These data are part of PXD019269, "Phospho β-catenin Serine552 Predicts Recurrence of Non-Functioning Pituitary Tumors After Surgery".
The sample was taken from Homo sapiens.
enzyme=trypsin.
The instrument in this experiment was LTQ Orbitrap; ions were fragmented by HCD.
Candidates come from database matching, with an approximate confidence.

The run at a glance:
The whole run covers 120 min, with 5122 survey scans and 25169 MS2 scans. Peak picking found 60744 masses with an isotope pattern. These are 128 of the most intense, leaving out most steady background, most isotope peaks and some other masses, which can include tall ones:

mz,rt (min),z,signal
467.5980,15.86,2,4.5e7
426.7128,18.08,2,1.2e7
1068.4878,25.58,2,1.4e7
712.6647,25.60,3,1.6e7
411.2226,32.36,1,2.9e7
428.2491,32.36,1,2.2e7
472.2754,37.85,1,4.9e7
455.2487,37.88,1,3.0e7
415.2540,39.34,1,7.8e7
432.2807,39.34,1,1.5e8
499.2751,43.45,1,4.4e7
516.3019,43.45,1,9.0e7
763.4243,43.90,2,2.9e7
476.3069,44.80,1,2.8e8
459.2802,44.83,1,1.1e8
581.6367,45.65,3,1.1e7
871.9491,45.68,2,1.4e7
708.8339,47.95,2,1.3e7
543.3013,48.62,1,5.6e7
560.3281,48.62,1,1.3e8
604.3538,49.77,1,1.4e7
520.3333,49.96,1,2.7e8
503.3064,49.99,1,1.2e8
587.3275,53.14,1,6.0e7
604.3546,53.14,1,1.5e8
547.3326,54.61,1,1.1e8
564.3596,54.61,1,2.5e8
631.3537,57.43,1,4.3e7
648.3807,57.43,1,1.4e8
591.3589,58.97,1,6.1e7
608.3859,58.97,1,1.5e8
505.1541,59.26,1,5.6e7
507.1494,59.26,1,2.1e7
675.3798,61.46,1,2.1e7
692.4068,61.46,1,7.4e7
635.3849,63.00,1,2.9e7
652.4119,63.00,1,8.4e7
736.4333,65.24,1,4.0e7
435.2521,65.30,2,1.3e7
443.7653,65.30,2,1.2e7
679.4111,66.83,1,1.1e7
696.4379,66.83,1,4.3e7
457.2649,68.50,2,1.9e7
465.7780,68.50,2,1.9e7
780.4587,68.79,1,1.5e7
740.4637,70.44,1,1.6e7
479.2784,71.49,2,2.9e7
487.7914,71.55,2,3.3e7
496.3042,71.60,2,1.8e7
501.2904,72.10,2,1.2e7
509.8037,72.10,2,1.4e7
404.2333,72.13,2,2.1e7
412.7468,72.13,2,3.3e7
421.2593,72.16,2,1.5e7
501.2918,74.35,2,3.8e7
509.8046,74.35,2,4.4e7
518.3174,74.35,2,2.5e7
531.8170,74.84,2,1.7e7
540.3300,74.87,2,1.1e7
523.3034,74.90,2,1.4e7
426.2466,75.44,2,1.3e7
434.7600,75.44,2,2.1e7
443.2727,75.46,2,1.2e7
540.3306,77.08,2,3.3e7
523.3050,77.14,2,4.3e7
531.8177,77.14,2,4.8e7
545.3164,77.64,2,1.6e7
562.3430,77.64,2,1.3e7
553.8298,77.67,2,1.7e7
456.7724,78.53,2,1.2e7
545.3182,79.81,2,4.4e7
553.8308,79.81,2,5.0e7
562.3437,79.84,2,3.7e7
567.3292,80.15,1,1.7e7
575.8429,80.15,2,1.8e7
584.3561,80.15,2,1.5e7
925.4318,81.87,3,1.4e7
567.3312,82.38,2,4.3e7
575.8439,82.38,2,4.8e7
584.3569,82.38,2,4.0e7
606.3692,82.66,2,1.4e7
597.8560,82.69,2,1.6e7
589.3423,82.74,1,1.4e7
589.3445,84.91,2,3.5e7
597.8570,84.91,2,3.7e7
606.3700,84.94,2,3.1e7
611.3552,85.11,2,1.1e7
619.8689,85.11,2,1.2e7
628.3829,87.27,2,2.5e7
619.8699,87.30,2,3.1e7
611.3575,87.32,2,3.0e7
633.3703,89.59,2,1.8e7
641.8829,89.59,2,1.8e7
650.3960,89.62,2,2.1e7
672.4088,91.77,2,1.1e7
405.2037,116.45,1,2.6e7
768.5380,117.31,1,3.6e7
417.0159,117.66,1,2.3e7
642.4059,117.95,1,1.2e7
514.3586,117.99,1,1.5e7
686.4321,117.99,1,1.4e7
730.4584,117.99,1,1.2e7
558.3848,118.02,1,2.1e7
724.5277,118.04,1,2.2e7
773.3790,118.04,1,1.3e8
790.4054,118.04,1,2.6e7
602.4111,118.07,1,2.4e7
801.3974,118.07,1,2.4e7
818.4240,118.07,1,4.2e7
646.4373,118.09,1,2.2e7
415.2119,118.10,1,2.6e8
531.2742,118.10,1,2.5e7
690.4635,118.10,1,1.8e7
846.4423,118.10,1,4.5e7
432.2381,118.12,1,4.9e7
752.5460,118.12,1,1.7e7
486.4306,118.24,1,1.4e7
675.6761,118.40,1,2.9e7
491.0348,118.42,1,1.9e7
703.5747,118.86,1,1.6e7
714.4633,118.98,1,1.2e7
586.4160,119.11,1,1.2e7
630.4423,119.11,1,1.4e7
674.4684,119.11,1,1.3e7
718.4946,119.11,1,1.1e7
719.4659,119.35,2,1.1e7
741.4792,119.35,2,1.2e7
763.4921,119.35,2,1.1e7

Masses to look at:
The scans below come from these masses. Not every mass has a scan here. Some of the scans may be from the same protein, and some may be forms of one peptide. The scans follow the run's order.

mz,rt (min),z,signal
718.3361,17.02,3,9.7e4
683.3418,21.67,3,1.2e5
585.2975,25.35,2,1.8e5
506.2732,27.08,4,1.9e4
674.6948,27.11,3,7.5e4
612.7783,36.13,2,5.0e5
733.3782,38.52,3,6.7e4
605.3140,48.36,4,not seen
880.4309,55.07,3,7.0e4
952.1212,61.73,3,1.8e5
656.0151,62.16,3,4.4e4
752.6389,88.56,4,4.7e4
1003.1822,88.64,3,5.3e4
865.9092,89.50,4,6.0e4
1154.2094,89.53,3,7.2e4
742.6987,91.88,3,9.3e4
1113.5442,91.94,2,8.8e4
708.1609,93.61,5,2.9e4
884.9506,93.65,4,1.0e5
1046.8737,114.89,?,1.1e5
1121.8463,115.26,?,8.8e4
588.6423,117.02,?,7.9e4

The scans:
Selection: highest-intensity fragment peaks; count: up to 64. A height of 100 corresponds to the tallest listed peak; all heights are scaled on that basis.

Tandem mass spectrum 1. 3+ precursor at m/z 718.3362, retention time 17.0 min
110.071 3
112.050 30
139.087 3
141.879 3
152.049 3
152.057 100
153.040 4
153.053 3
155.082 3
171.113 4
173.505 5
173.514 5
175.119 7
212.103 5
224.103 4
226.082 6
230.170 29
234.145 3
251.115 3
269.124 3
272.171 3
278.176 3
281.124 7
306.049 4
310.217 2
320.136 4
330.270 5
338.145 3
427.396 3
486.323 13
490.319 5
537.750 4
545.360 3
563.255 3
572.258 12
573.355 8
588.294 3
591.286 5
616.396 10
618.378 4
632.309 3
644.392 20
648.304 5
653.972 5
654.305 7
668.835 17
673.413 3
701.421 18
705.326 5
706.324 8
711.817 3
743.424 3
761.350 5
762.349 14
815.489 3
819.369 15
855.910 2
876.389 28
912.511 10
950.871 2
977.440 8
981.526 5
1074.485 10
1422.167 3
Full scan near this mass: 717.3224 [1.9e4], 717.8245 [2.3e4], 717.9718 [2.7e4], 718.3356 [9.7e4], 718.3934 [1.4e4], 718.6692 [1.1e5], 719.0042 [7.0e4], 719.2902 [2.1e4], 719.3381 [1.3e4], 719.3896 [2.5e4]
Explained peaks: 175.119 is y1 | 272.171 is y2 | 281.124 is y4(2+) | 1074.485 is y10 | 537.750 is y10(2+) | 876.389 is b14(2+) | 230.170 is intact tag
Proposed peptide: (+229.16)-SC(+57.02)RC(+57.02)DIGGALGQSC(+57.02)EPR as its M+1 isotope (30%); or none of these (70%)

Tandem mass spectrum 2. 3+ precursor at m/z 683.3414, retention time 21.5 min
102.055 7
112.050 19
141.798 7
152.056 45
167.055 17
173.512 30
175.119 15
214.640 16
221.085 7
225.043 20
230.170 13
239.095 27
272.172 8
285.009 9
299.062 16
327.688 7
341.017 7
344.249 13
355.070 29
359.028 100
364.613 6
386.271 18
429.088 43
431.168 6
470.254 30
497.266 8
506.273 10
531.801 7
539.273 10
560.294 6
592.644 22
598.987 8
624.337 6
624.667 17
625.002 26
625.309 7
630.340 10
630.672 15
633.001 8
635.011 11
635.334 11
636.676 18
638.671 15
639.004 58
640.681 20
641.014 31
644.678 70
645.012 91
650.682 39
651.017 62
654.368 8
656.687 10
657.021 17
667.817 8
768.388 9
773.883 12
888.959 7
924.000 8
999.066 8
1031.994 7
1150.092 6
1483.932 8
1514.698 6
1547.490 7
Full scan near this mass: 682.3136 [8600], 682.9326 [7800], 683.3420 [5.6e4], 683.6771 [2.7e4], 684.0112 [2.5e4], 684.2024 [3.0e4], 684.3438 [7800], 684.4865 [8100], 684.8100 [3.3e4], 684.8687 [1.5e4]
Explained peaks: 175.119 is y1 | 272.172 is y2 | 214.640 is y3(2+) | 654.368 is y5 | 327.688 is y5(2+) | 470.254 is y8(2+) | 386.271 is b1 | 506.273 is b8-98(2+) | 650.682 is parent-98(3+) | 102.055 is imm. E | 230.170 is intact tag | 651.017 is parent-98(3+) iso1
Proposed peptide: (+229.16)-RPAEATSS(+79.97)PTSPERPR (65%); or (+229.16)-RPAEATS(+79.97)SPTSPERPR (10%); or (+229.16)-RPAEAT(+79.97)SSPTSPERPR (10%)
Too few site-determining ions to place the modification firmly.

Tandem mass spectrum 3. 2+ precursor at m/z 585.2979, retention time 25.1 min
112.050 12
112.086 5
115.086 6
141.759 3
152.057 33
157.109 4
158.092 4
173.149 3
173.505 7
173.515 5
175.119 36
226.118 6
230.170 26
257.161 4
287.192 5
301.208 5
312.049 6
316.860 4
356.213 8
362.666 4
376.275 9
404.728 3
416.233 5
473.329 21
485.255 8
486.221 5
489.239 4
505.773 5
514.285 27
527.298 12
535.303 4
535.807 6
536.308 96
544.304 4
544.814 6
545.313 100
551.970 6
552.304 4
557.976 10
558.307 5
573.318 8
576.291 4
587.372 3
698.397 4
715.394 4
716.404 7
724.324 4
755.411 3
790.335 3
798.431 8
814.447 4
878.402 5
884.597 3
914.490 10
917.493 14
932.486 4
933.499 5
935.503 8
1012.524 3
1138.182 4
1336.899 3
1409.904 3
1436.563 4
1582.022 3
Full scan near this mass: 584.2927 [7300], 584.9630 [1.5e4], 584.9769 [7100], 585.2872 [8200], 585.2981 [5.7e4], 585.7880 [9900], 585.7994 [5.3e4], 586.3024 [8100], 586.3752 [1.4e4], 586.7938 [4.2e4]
Explained peaks: 175.119 is y1 | 716.404 is y8 | 287.192 is b1 | 724.324 is b6 | 157.109 is y1-18 | 158.092 is y1-17 | 257.161 is y2-17 | 698.397 is y8-18 | 356.213 is b2-98 | 798.431 is b8-98 | 878.402 is b8-18 | 536.308 is parent-98(2+) | 576.291 is parent-18(2+) | 112.086 is imm. R-17 | 230.170 is intact tag
Proposed peptide: (+229.16)-GS(+79.97)GAAAATVR (85%); or (+229.16)-GSGAAAAT(+79.97)VR (10%)
Too few site-determining ions to place the modification firmly.

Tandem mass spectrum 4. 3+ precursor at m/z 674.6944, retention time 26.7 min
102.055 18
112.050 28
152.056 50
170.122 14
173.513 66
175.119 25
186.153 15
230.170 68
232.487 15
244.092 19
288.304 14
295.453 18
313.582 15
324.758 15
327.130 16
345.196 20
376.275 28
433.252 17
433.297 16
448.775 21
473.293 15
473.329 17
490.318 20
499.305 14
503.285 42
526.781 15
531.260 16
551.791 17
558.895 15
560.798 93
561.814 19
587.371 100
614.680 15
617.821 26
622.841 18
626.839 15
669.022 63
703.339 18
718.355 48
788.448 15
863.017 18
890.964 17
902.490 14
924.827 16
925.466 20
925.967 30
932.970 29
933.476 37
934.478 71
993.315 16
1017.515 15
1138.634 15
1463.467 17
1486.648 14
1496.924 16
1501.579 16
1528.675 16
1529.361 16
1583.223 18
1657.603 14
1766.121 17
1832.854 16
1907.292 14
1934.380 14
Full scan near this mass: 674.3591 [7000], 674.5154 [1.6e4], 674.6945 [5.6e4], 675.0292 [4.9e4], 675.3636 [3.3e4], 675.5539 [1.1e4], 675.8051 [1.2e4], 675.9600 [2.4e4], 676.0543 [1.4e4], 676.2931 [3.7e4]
Explained peaks: 376.275 is y1 | 433.297 is y2 | 490.318 is y3 | 587.371 is y4 | 788.448 is y6 | 902.490 is y7 | 1017.515 is y8 | 345.196 is b1 | 503.285 is b5(2+) | 560.798 is b6(2+) | 617.821 is b7(2+) | 718.355 is b9(2+) | 473.293 is y3-17 | 551.791 is b6-18(2+) | 669.022 is parent-17(3+) | 230.170 is intact tag
Proposed peptide: (+229.16)-DSTK(+229.16)DDNSNPGGK(+229.16) (99%)

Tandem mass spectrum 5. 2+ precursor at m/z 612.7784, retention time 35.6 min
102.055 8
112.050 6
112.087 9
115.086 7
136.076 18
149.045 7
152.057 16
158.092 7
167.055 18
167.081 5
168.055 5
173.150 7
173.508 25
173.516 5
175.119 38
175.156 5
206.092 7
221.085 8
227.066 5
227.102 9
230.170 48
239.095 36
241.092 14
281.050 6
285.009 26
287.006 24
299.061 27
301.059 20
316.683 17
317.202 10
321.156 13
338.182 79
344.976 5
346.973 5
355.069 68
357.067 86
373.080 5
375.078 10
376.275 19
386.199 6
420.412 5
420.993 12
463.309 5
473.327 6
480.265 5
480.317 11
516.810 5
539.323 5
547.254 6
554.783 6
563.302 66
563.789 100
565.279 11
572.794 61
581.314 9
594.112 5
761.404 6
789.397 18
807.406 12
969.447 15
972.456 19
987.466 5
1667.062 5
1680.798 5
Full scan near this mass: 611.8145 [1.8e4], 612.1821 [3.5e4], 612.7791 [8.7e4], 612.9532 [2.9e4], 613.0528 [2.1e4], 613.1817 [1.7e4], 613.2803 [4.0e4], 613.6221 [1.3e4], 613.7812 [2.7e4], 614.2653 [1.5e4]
Explained peaks: 175.119 is y1 | 338.182 is y2 | 317.202 is b1 | 480.265 is b2 | 158.092 is y1-17 | 321.156 is y2-17 | 547.254 is y4-17 | 563.302 is b3-98 | 789.397 is b5-98 | 563.789 is parent-98(2+) | 102.055 is imm. E | 112.087 is imm. R-17 | 136.076 is imm. Y | 230.170 is intact tag
Proposed peptide: (+229.16)-SYT(+79.97)PEYR (95%)

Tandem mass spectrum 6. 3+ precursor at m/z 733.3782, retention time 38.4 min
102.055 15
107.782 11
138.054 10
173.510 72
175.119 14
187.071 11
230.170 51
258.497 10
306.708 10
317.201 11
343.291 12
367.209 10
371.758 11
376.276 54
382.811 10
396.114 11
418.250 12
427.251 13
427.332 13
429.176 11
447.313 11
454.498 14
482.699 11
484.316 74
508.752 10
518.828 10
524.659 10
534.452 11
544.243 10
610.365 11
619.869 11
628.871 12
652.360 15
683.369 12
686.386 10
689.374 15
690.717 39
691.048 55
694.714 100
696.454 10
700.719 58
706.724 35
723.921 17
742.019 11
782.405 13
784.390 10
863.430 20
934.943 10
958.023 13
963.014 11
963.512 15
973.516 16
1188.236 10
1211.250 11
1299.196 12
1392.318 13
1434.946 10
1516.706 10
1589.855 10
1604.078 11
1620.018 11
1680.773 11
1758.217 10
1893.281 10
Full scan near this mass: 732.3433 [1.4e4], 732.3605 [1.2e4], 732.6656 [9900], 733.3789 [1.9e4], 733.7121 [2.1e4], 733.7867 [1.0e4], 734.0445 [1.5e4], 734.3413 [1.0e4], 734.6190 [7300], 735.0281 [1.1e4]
Explained peaks: 175.119 is y1 | 371.758 is y4(2+) | 484.316 is y6(2+) | 317.201 is b1 | 418.250 is b2 | 863.430 is b7 | 518.828 is y7-98(2+) | 963.512 is b15-98(2+) | 700.719 is parent-98(3+) | 230.170 is intact tag
Proposed peptide: (+229.16)-STVGSSDNSS(+79.97)PQPLK(+229.16)R (85%); or none of these (15%)

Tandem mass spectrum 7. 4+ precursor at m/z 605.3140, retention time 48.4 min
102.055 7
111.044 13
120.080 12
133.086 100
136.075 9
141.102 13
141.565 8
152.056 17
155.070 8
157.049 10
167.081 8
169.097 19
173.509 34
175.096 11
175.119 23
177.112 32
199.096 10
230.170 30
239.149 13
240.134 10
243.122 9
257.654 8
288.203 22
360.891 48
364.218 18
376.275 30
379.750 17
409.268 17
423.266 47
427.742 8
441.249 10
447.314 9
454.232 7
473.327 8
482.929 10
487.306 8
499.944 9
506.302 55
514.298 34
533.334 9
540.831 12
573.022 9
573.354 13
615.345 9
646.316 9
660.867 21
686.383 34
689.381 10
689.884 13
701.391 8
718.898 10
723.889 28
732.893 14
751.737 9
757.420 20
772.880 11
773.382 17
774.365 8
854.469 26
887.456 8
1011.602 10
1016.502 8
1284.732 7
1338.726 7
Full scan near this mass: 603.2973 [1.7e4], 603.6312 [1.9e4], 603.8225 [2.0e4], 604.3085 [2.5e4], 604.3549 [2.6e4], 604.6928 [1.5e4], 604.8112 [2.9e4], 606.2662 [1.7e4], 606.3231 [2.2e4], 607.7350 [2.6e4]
Explained peaks: 175.119 is y1 | 288.203 is y2 | 514.298 is y4 | 257.654 is y4(2+) | 615.345 is y5 | 686.383 is y6 | 757.420 is y7 | 854.469 is y8 | 427.742 is y8(2+) | 379.750 is b3(2+) | 423.266 is b4(2+) | 1011.602 is b6-98 | 506.302 is b6-98(2+) | 660.867 is b9-98(2+) | 689.381 is b10-98(2+) | 732.893 is b11-98(2+) | 772.880 is b11-18(2+) | 240.134 is PAA internal | 102.055 is imm. E | 230.170 is intact tag | 689.884 is b10-98(2+) iso1 | 773.382 is b11-18(2+) iso1
Proposed peptide: (+229.16)-GNK(+229.16)SPS(+79.97)PPDGSPAATPEIR as its M+2 isotope (95%)

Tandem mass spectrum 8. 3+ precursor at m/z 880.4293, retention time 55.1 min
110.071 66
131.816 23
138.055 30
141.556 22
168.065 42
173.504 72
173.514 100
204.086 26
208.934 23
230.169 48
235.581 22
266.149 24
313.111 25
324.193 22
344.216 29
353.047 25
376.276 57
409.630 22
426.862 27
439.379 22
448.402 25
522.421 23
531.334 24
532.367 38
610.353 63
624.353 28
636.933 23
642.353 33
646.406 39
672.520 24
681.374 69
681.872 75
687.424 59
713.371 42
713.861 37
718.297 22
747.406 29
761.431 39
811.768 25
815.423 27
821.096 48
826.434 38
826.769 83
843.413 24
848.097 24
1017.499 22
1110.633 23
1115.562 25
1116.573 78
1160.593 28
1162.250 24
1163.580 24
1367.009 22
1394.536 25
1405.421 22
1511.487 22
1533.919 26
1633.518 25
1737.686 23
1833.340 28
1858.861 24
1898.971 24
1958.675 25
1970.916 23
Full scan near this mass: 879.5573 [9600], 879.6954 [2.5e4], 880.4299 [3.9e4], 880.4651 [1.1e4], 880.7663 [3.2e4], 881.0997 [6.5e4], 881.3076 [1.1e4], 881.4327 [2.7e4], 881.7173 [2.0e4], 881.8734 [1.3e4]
Explained peaks: 376.276 is y1 | 532.367 is y3 | 646.406 is y4 | 761.431 is y5 | 1116.573 is y8 | 531.334 is b3 | 687.424 is b5 | 713.371 is b12-98(2+) | 110.071 is imm. H | 230.169 is intact tag
Proposed peptide: (+229.16)-STIGVM(+15.99)VTAS(+79.97)HNPEEDNGVK(+229.16) (50%); or (+229.16)-STIGVM(+15.99)VT(+79.97)ASHNPEEDNGVK(+229.16) (40%)
Too few site-determining ions to place the modification firmly.

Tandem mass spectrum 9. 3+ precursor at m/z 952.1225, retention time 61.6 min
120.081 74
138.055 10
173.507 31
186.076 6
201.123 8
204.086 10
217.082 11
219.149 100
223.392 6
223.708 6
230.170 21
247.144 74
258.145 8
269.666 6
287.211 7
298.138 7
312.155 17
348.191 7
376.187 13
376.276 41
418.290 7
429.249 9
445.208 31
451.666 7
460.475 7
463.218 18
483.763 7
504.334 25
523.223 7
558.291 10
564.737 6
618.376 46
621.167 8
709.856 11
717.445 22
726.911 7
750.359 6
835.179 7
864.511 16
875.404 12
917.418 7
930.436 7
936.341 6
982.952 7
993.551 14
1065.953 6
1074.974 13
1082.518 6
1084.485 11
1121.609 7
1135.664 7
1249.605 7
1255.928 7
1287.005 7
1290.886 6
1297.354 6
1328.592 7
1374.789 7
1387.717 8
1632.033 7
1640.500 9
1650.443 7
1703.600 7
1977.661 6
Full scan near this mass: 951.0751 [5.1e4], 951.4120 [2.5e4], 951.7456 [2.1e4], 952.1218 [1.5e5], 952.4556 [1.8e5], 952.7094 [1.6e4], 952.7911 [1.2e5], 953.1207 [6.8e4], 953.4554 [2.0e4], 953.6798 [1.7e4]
Explained peaks: 376.276 is y1 | 504.334 is y2 | 618.376 is y3 | 717.445 is y4 | 864.511 is y5 | 993.551 is y6 | 1121.609 is y7 | 709.856 is y9(2+) | 875.404 is y12(2+) | 982.952 is y14(2+) | 247.144 is b2 | 376.187 is b3 | 463.218 is b4 | 917.418 is y13-17(2+) | 1074.974 is y16-17(2+) | 445.208 is b4-18 | 558.291 is b5-18 | 219.149 is a2 | 348.191 is a3 | 201.123 is SI internal | 217.082 is ES internal | 120.081 is imm. F | 230.170 is intact tag
Proposed peptide: FVESILSNNTTDDHC(+57.02)QEFVNQK(+229.16) (99%)

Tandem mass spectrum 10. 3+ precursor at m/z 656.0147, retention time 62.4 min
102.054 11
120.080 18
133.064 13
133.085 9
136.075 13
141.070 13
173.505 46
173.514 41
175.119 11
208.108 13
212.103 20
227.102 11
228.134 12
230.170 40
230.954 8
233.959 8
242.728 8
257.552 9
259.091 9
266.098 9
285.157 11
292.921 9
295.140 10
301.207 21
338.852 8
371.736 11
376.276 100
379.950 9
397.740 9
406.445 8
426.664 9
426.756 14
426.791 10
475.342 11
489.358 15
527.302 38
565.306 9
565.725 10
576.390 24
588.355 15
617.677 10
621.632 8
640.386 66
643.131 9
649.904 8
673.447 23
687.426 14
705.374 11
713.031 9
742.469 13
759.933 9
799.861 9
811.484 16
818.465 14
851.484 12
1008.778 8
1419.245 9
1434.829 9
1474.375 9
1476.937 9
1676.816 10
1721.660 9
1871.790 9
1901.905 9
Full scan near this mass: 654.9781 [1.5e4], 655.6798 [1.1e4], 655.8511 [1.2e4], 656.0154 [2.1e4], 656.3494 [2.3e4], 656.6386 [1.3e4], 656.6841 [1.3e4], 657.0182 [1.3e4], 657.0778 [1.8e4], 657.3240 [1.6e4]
Explained peaks: 376.276 is y1 | 489.358 is y2 | 576.390 is y3 | 673.447 is y4 | 301.207 is b1 | 527.302 is b3 | 640.386 is b4 | 851.484 is b6 | 742.469 is y5-98 | 371.736 is y5-98(2+) | 102.054 is imm. E | 230.170 is intact tag
Proposed peptide: (+229.16)-APELPNTSSS(+79.97)PSLK(+229.16) (90%)

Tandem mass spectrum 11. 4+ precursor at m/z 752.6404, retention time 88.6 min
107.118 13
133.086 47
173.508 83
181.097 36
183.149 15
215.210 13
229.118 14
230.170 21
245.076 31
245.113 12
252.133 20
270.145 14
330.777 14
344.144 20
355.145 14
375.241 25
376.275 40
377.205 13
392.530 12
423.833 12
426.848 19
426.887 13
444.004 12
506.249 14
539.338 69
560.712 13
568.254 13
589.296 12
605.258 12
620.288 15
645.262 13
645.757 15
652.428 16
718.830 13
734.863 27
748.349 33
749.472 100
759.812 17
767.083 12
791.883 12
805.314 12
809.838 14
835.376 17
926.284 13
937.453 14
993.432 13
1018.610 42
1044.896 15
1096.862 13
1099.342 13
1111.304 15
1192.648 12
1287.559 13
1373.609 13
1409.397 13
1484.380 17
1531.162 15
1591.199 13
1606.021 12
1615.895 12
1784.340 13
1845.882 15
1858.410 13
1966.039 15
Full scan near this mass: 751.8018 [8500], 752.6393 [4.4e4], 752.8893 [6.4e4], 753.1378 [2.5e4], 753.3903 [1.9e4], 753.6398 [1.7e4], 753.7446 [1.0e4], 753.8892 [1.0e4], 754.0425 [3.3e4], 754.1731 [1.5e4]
Explained peaks: 376.275 is y1 | 539.338 is y2 | 652.428 is y3 | 749.472 is y4 | 375.241 is y4(2+) | 1018.610 is y7 | 377.205 is b1 | 506.249 is b2 | 620.288 is b3 | 748.349 is b4 | 835.376 is b5 | 252.133 is PTA-18 internal | 270.145 is PTA internal | 344.144 is DID internal | 230.170 is intact tag
Proposed peptide: (+229.16)-M(+15.99)ENQSENNDIDEVIIPTAPLYK(+229.16) (90%)

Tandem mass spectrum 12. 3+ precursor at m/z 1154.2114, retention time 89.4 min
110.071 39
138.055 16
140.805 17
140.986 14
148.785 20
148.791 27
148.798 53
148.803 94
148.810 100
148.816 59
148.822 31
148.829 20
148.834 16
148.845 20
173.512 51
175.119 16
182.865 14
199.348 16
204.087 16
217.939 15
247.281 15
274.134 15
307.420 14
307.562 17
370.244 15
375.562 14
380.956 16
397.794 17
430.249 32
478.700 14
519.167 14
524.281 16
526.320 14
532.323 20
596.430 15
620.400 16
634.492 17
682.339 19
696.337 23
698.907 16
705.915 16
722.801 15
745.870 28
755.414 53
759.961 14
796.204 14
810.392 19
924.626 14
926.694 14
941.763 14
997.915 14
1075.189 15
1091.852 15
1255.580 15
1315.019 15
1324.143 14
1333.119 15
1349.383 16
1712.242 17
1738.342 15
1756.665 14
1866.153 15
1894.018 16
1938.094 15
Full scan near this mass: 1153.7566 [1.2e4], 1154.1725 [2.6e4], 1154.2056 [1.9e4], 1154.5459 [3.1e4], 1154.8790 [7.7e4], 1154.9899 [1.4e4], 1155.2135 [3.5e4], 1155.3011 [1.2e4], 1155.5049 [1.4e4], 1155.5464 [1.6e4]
Explained peaks: 175.119 is y1 | 532.323 is y4 | 430.249 is b2 | 755.414 is b5 | 696.337 is b11(2+) | 745.870 is b12(2+) | 810.392 is b13(2+) | 110.071 is imm. H
Proposed peptide: (+229.16)-AEPLDPEADSHVEVFGDEPEQQLS(+79.97)PIFR (90%)

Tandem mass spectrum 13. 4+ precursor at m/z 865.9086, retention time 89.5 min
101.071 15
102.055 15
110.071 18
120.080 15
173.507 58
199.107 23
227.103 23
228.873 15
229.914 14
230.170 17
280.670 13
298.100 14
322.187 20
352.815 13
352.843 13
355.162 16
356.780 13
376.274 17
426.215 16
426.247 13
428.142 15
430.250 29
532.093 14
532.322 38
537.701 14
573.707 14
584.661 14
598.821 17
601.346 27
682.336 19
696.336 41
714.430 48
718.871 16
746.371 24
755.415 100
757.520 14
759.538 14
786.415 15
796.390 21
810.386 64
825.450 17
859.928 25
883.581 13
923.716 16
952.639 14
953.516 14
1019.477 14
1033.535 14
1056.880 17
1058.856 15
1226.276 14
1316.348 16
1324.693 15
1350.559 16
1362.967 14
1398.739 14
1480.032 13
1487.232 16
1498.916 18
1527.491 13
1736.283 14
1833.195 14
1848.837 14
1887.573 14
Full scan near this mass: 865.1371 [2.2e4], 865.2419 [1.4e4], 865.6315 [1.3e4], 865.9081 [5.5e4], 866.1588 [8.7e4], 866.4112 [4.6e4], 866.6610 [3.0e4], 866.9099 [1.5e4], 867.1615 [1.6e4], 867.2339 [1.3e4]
The same neutral mass as scan 12, in a different charge state and at about the same time. Recurring here: that scan's b2, b5, b11(2+), b13(2+) and y4.
Explained peaks: 322.187 is y2 | 532.322 is y4 | 430.250 is b2 | 755.415 is b5 | 696.336 is b11(2+) | 810.386 is b13(2+) | 859.928 is b14(2+) | 1019.477 is b17(2+) | 601.346 is y5-98 | 714.430 is y6-98 | 598.821 is y10-98(2+) | 355.162 is PEQ internal | 101.071 is imm. Q | 102.055 is imm. E | 110.071 is imm. H | 120.080 is imm. F | 230.170 is intact tag
Proposed peptide: (+229.16)-AEPLDPEADSHVEVFGDEPEQQLS(+79.97)PIFR (90%)

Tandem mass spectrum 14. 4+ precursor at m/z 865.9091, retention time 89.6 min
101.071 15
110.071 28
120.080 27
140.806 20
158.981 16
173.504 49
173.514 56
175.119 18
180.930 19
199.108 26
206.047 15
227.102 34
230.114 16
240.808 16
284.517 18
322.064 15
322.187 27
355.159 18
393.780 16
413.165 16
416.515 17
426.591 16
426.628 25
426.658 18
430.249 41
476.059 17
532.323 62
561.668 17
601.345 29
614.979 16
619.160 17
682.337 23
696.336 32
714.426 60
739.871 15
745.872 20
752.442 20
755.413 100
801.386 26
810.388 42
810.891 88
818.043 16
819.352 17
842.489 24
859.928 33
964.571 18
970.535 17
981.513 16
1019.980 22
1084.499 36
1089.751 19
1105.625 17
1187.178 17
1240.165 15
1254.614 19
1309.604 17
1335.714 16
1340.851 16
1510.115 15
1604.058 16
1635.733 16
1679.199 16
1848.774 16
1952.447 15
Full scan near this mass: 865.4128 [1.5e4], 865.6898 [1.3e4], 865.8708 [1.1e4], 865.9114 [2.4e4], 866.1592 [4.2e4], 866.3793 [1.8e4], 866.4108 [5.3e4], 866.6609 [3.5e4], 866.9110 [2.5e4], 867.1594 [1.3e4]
Same precursor as scan 13 and at about the same time. The peaks in common include scan 13's b2, b5, b11(2+), b13(2+), b14(2+), y2 and y4.
Explained peaks: 175.119 is y1 | 322.187 is y2 | 532.323 is y4 | 430.249 is b2 | 755.413 is b5 | 981.513 is b7 | 1254.614 is b10 | 696.336 is b11(2+) | 745.872 is b12(2+) | 810.388 is b13(2+) | 859.928 is b14(2+) | 601.345 is y5-98 | 714.426 is y6-98 | 842.489 is y7-98 | 970.535 is y8-98 | 801.386 is b13-18(2+) | 355.159 is PEQ internal | 413.165 is DPEA internal | 101.071 is imm. Q | 110.071 is imm. H | 120.080 is imm. F
Proposed peptide: (+229.16)-AEPLDPEADSHVEVFGDEPEQQLS(+79.97)PIFR (99%)

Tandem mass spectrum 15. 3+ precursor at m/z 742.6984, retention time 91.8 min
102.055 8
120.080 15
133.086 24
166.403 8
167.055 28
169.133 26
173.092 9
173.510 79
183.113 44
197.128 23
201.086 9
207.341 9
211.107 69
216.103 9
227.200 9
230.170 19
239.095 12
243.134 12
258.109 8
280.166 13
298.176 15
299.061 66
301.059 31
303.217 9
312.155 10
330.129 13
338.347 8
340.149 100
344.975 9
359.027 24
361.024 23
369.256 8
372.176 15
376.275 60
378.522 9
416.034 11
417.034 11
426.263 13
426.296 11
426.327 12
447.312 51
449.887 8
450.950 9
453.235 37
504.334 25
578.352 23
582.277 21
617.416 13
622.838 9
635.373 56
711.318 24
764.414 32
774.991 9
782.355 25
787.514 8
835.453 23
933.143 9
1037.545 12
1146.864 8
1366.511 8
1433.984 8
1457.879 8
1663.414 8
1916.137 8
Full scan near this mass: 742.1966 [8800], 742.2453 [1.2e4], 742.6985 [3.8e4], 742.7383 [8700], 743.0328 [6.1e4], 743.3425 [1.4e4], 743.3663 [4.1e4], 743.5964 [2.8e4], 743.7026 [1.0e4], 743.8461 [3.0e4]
Explained peaks: 376.275 is y1 | 447.312 is y2 | 578.352 is y3 | 635.373 is y4 | 764.414 is y5 | 835.453 is y6 | 1037.545 is y8 | 211.107 is b2-98 | 340.149 is b3-98 | 453.235 is b4-98 | 582.277 is b5-98 | 711.318 is b6-98 | 782.355 is b7-98 | 258.109 is AEG internal | 280.166 is PVT-18 internal | 298.176 is PVT internal | 330.129 is EEA internal | 372.176 is ELE internal | 102.055 is imm. E | 230.170 is intact tag
Proposed peptide: (+42.01)-S(+79.97)VELEEALPVTTAEGMAK(+229.16) (99%)

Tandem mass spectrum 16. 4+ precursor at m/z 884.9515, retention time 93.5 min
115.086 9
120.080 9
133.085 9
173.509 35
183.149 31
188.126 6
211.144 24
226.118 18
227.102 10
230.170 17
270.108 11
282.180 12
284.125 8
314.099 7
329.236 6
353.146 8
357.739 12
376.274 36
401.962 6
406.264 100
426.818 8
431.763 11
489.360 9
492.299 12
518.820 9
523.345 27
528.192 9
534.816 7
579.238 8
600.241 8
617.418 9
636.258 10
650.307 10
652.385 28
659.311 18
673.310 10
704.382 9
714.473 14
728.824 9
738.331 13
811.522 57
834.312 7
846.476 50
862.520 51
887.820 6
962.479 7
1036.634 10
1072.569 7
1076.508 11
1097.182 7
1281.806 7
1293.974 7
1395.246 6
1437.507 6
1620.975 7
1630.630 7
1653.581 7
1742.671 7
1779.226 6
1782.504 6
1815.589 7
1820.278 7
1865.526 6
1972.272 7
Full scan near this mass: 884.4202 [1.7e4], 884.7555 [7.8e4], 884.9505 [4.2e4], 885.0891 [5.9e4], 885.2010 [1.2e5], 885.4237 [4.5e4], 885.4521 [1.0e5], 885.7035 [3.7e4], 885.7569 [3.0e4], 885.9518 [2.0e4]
Explained peaks: 376.274 is y1 | 489.360 is y2 | 617.418 is y3 | 714.473 is y4 | 357.739 is y4(2+) | 811.522 is y5 | 406.264 is y5(2+) | 1036.634 is y7 | 518.820 is y7(2+) | 846.476 is b6 | 1072.569 is b8 | 270.108 is GDP internal | 282.180 is PLA internal | 284.125 is GPE internal | 528.192 is PEEGD internal | 230.170 is intact tag
Proposed peptide: (+229.16)-LSLTSDPEEGDPLALGPES(+79.97)PGEPQPPQLK(+229.16) (90%)

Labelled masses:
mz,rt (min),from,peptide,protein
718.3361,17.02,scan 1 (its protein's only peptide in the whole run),(+229.16)-SC(+57.02)RC(+57.02)DIGGALGQSC(+57.02)EPR as its M+1 isotope (only a guess),"LAMA5, if the peptide is right (rests on one peptide)"
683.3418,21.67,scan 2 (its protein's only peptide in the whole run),(+229.16)-RPAEATSS(+79.97)PTSPERPR (site uncertain),MMTAG2 (rests on one peptide)
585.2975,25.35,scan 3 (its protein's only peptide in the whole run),(+229.16)-GS(+79.97)GAAAATVR (site uncertain),COG5 (rests on one peptide)
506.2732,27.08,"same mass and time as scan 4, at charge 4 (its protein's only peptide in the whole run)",(+229.16)-DSTK(+229.16)DDNSNPGGK(+229.16),SCG3 (rests on one peptide)
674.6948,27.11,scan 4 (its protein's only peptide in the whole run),(+229.16)-DSTK(+229.16)DDNSNPGGK(+229.16),SCG3 (rests on one peptide)
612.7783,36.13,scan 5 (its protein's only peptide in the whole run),(+229.16)-SYT(+79.97)PEYR,TRA2A (rests on one peptide)
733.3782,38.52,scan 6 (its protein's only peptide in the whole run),(+229.16)-STVGSSDNSS(+79.97)PQPLK(+229.16)R,DCDC2 (rests on one peptide)
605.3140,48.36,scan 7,(+229.16)-GNK(+229.16)SPS(+79.97)PPDGSPAATPEIR as its M+2 isotope,BIN1
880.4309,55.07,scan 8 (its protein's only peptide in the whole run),(+229.16)-STIGVM(+15.99)VTAS(+79.97)HNPEEDNGVK(+229.16) (site uncertain),PGM3 (rests on one peptide)
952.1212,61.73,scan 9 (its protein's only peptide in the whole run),FVESILSNNTTDDHC(+57.02)QEFVNQK(+229.16),HUWE1 (rests on one peptide)
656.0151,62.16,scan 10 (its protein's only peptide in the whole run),(+229.16)-APELPNTSSS(+79.97)PSLK(+229.16),SOX13 (rests on one peptide)
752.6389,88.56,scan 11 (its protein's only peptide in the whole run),(+229.16)-M(+15.99)ENQSENNDIDEVIIPTAPLYK(+229.16),TSG101 (rests on one peptide)
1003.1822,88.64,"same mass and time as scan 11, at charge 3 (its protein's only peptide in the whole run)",(+229.16)-M(+15.99)ENQSENNDIDEVIIPTAPLYK(+229.16),TSG101 (rests on one peptide)
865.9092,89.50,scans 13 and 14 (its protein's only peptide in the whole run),(+229.16)-AEPLDPEADSHVEVFGDEPEQQLS(+79.97)PIFR,NRSN2 (rests on one peptide)
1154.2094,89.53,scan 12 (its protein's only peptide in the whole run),(+229.16)-AEPLDPEADSHVEVFGDEPEQQLS(+79.97)PIFR,NRSN2 (rests on one peptide)
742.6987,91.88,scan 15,(+42.01)-S(+79.97)VELEEALPVTTAEGMAK(+229.16),H1-10
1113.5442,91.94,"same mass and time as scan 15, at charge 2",(+42.01)-S(+79.97)VELEEALPVTTAEGMAK(+229.16),H1-10
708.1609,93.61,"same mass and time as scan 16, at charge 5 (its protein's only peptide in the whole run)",(+229.16)-LSLTSDPEEGDPLALGPES(+79.97)PGEPQPPQLK(+229.16),FKBP15 (rests on one peptide)
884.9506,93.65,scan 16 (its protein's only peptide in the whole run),(+229.16)-LSLTSDPEEGDPLALGPES(+79.97)PGEPQPPQLK(+229.16),FKBP15 (rests on one peptide)
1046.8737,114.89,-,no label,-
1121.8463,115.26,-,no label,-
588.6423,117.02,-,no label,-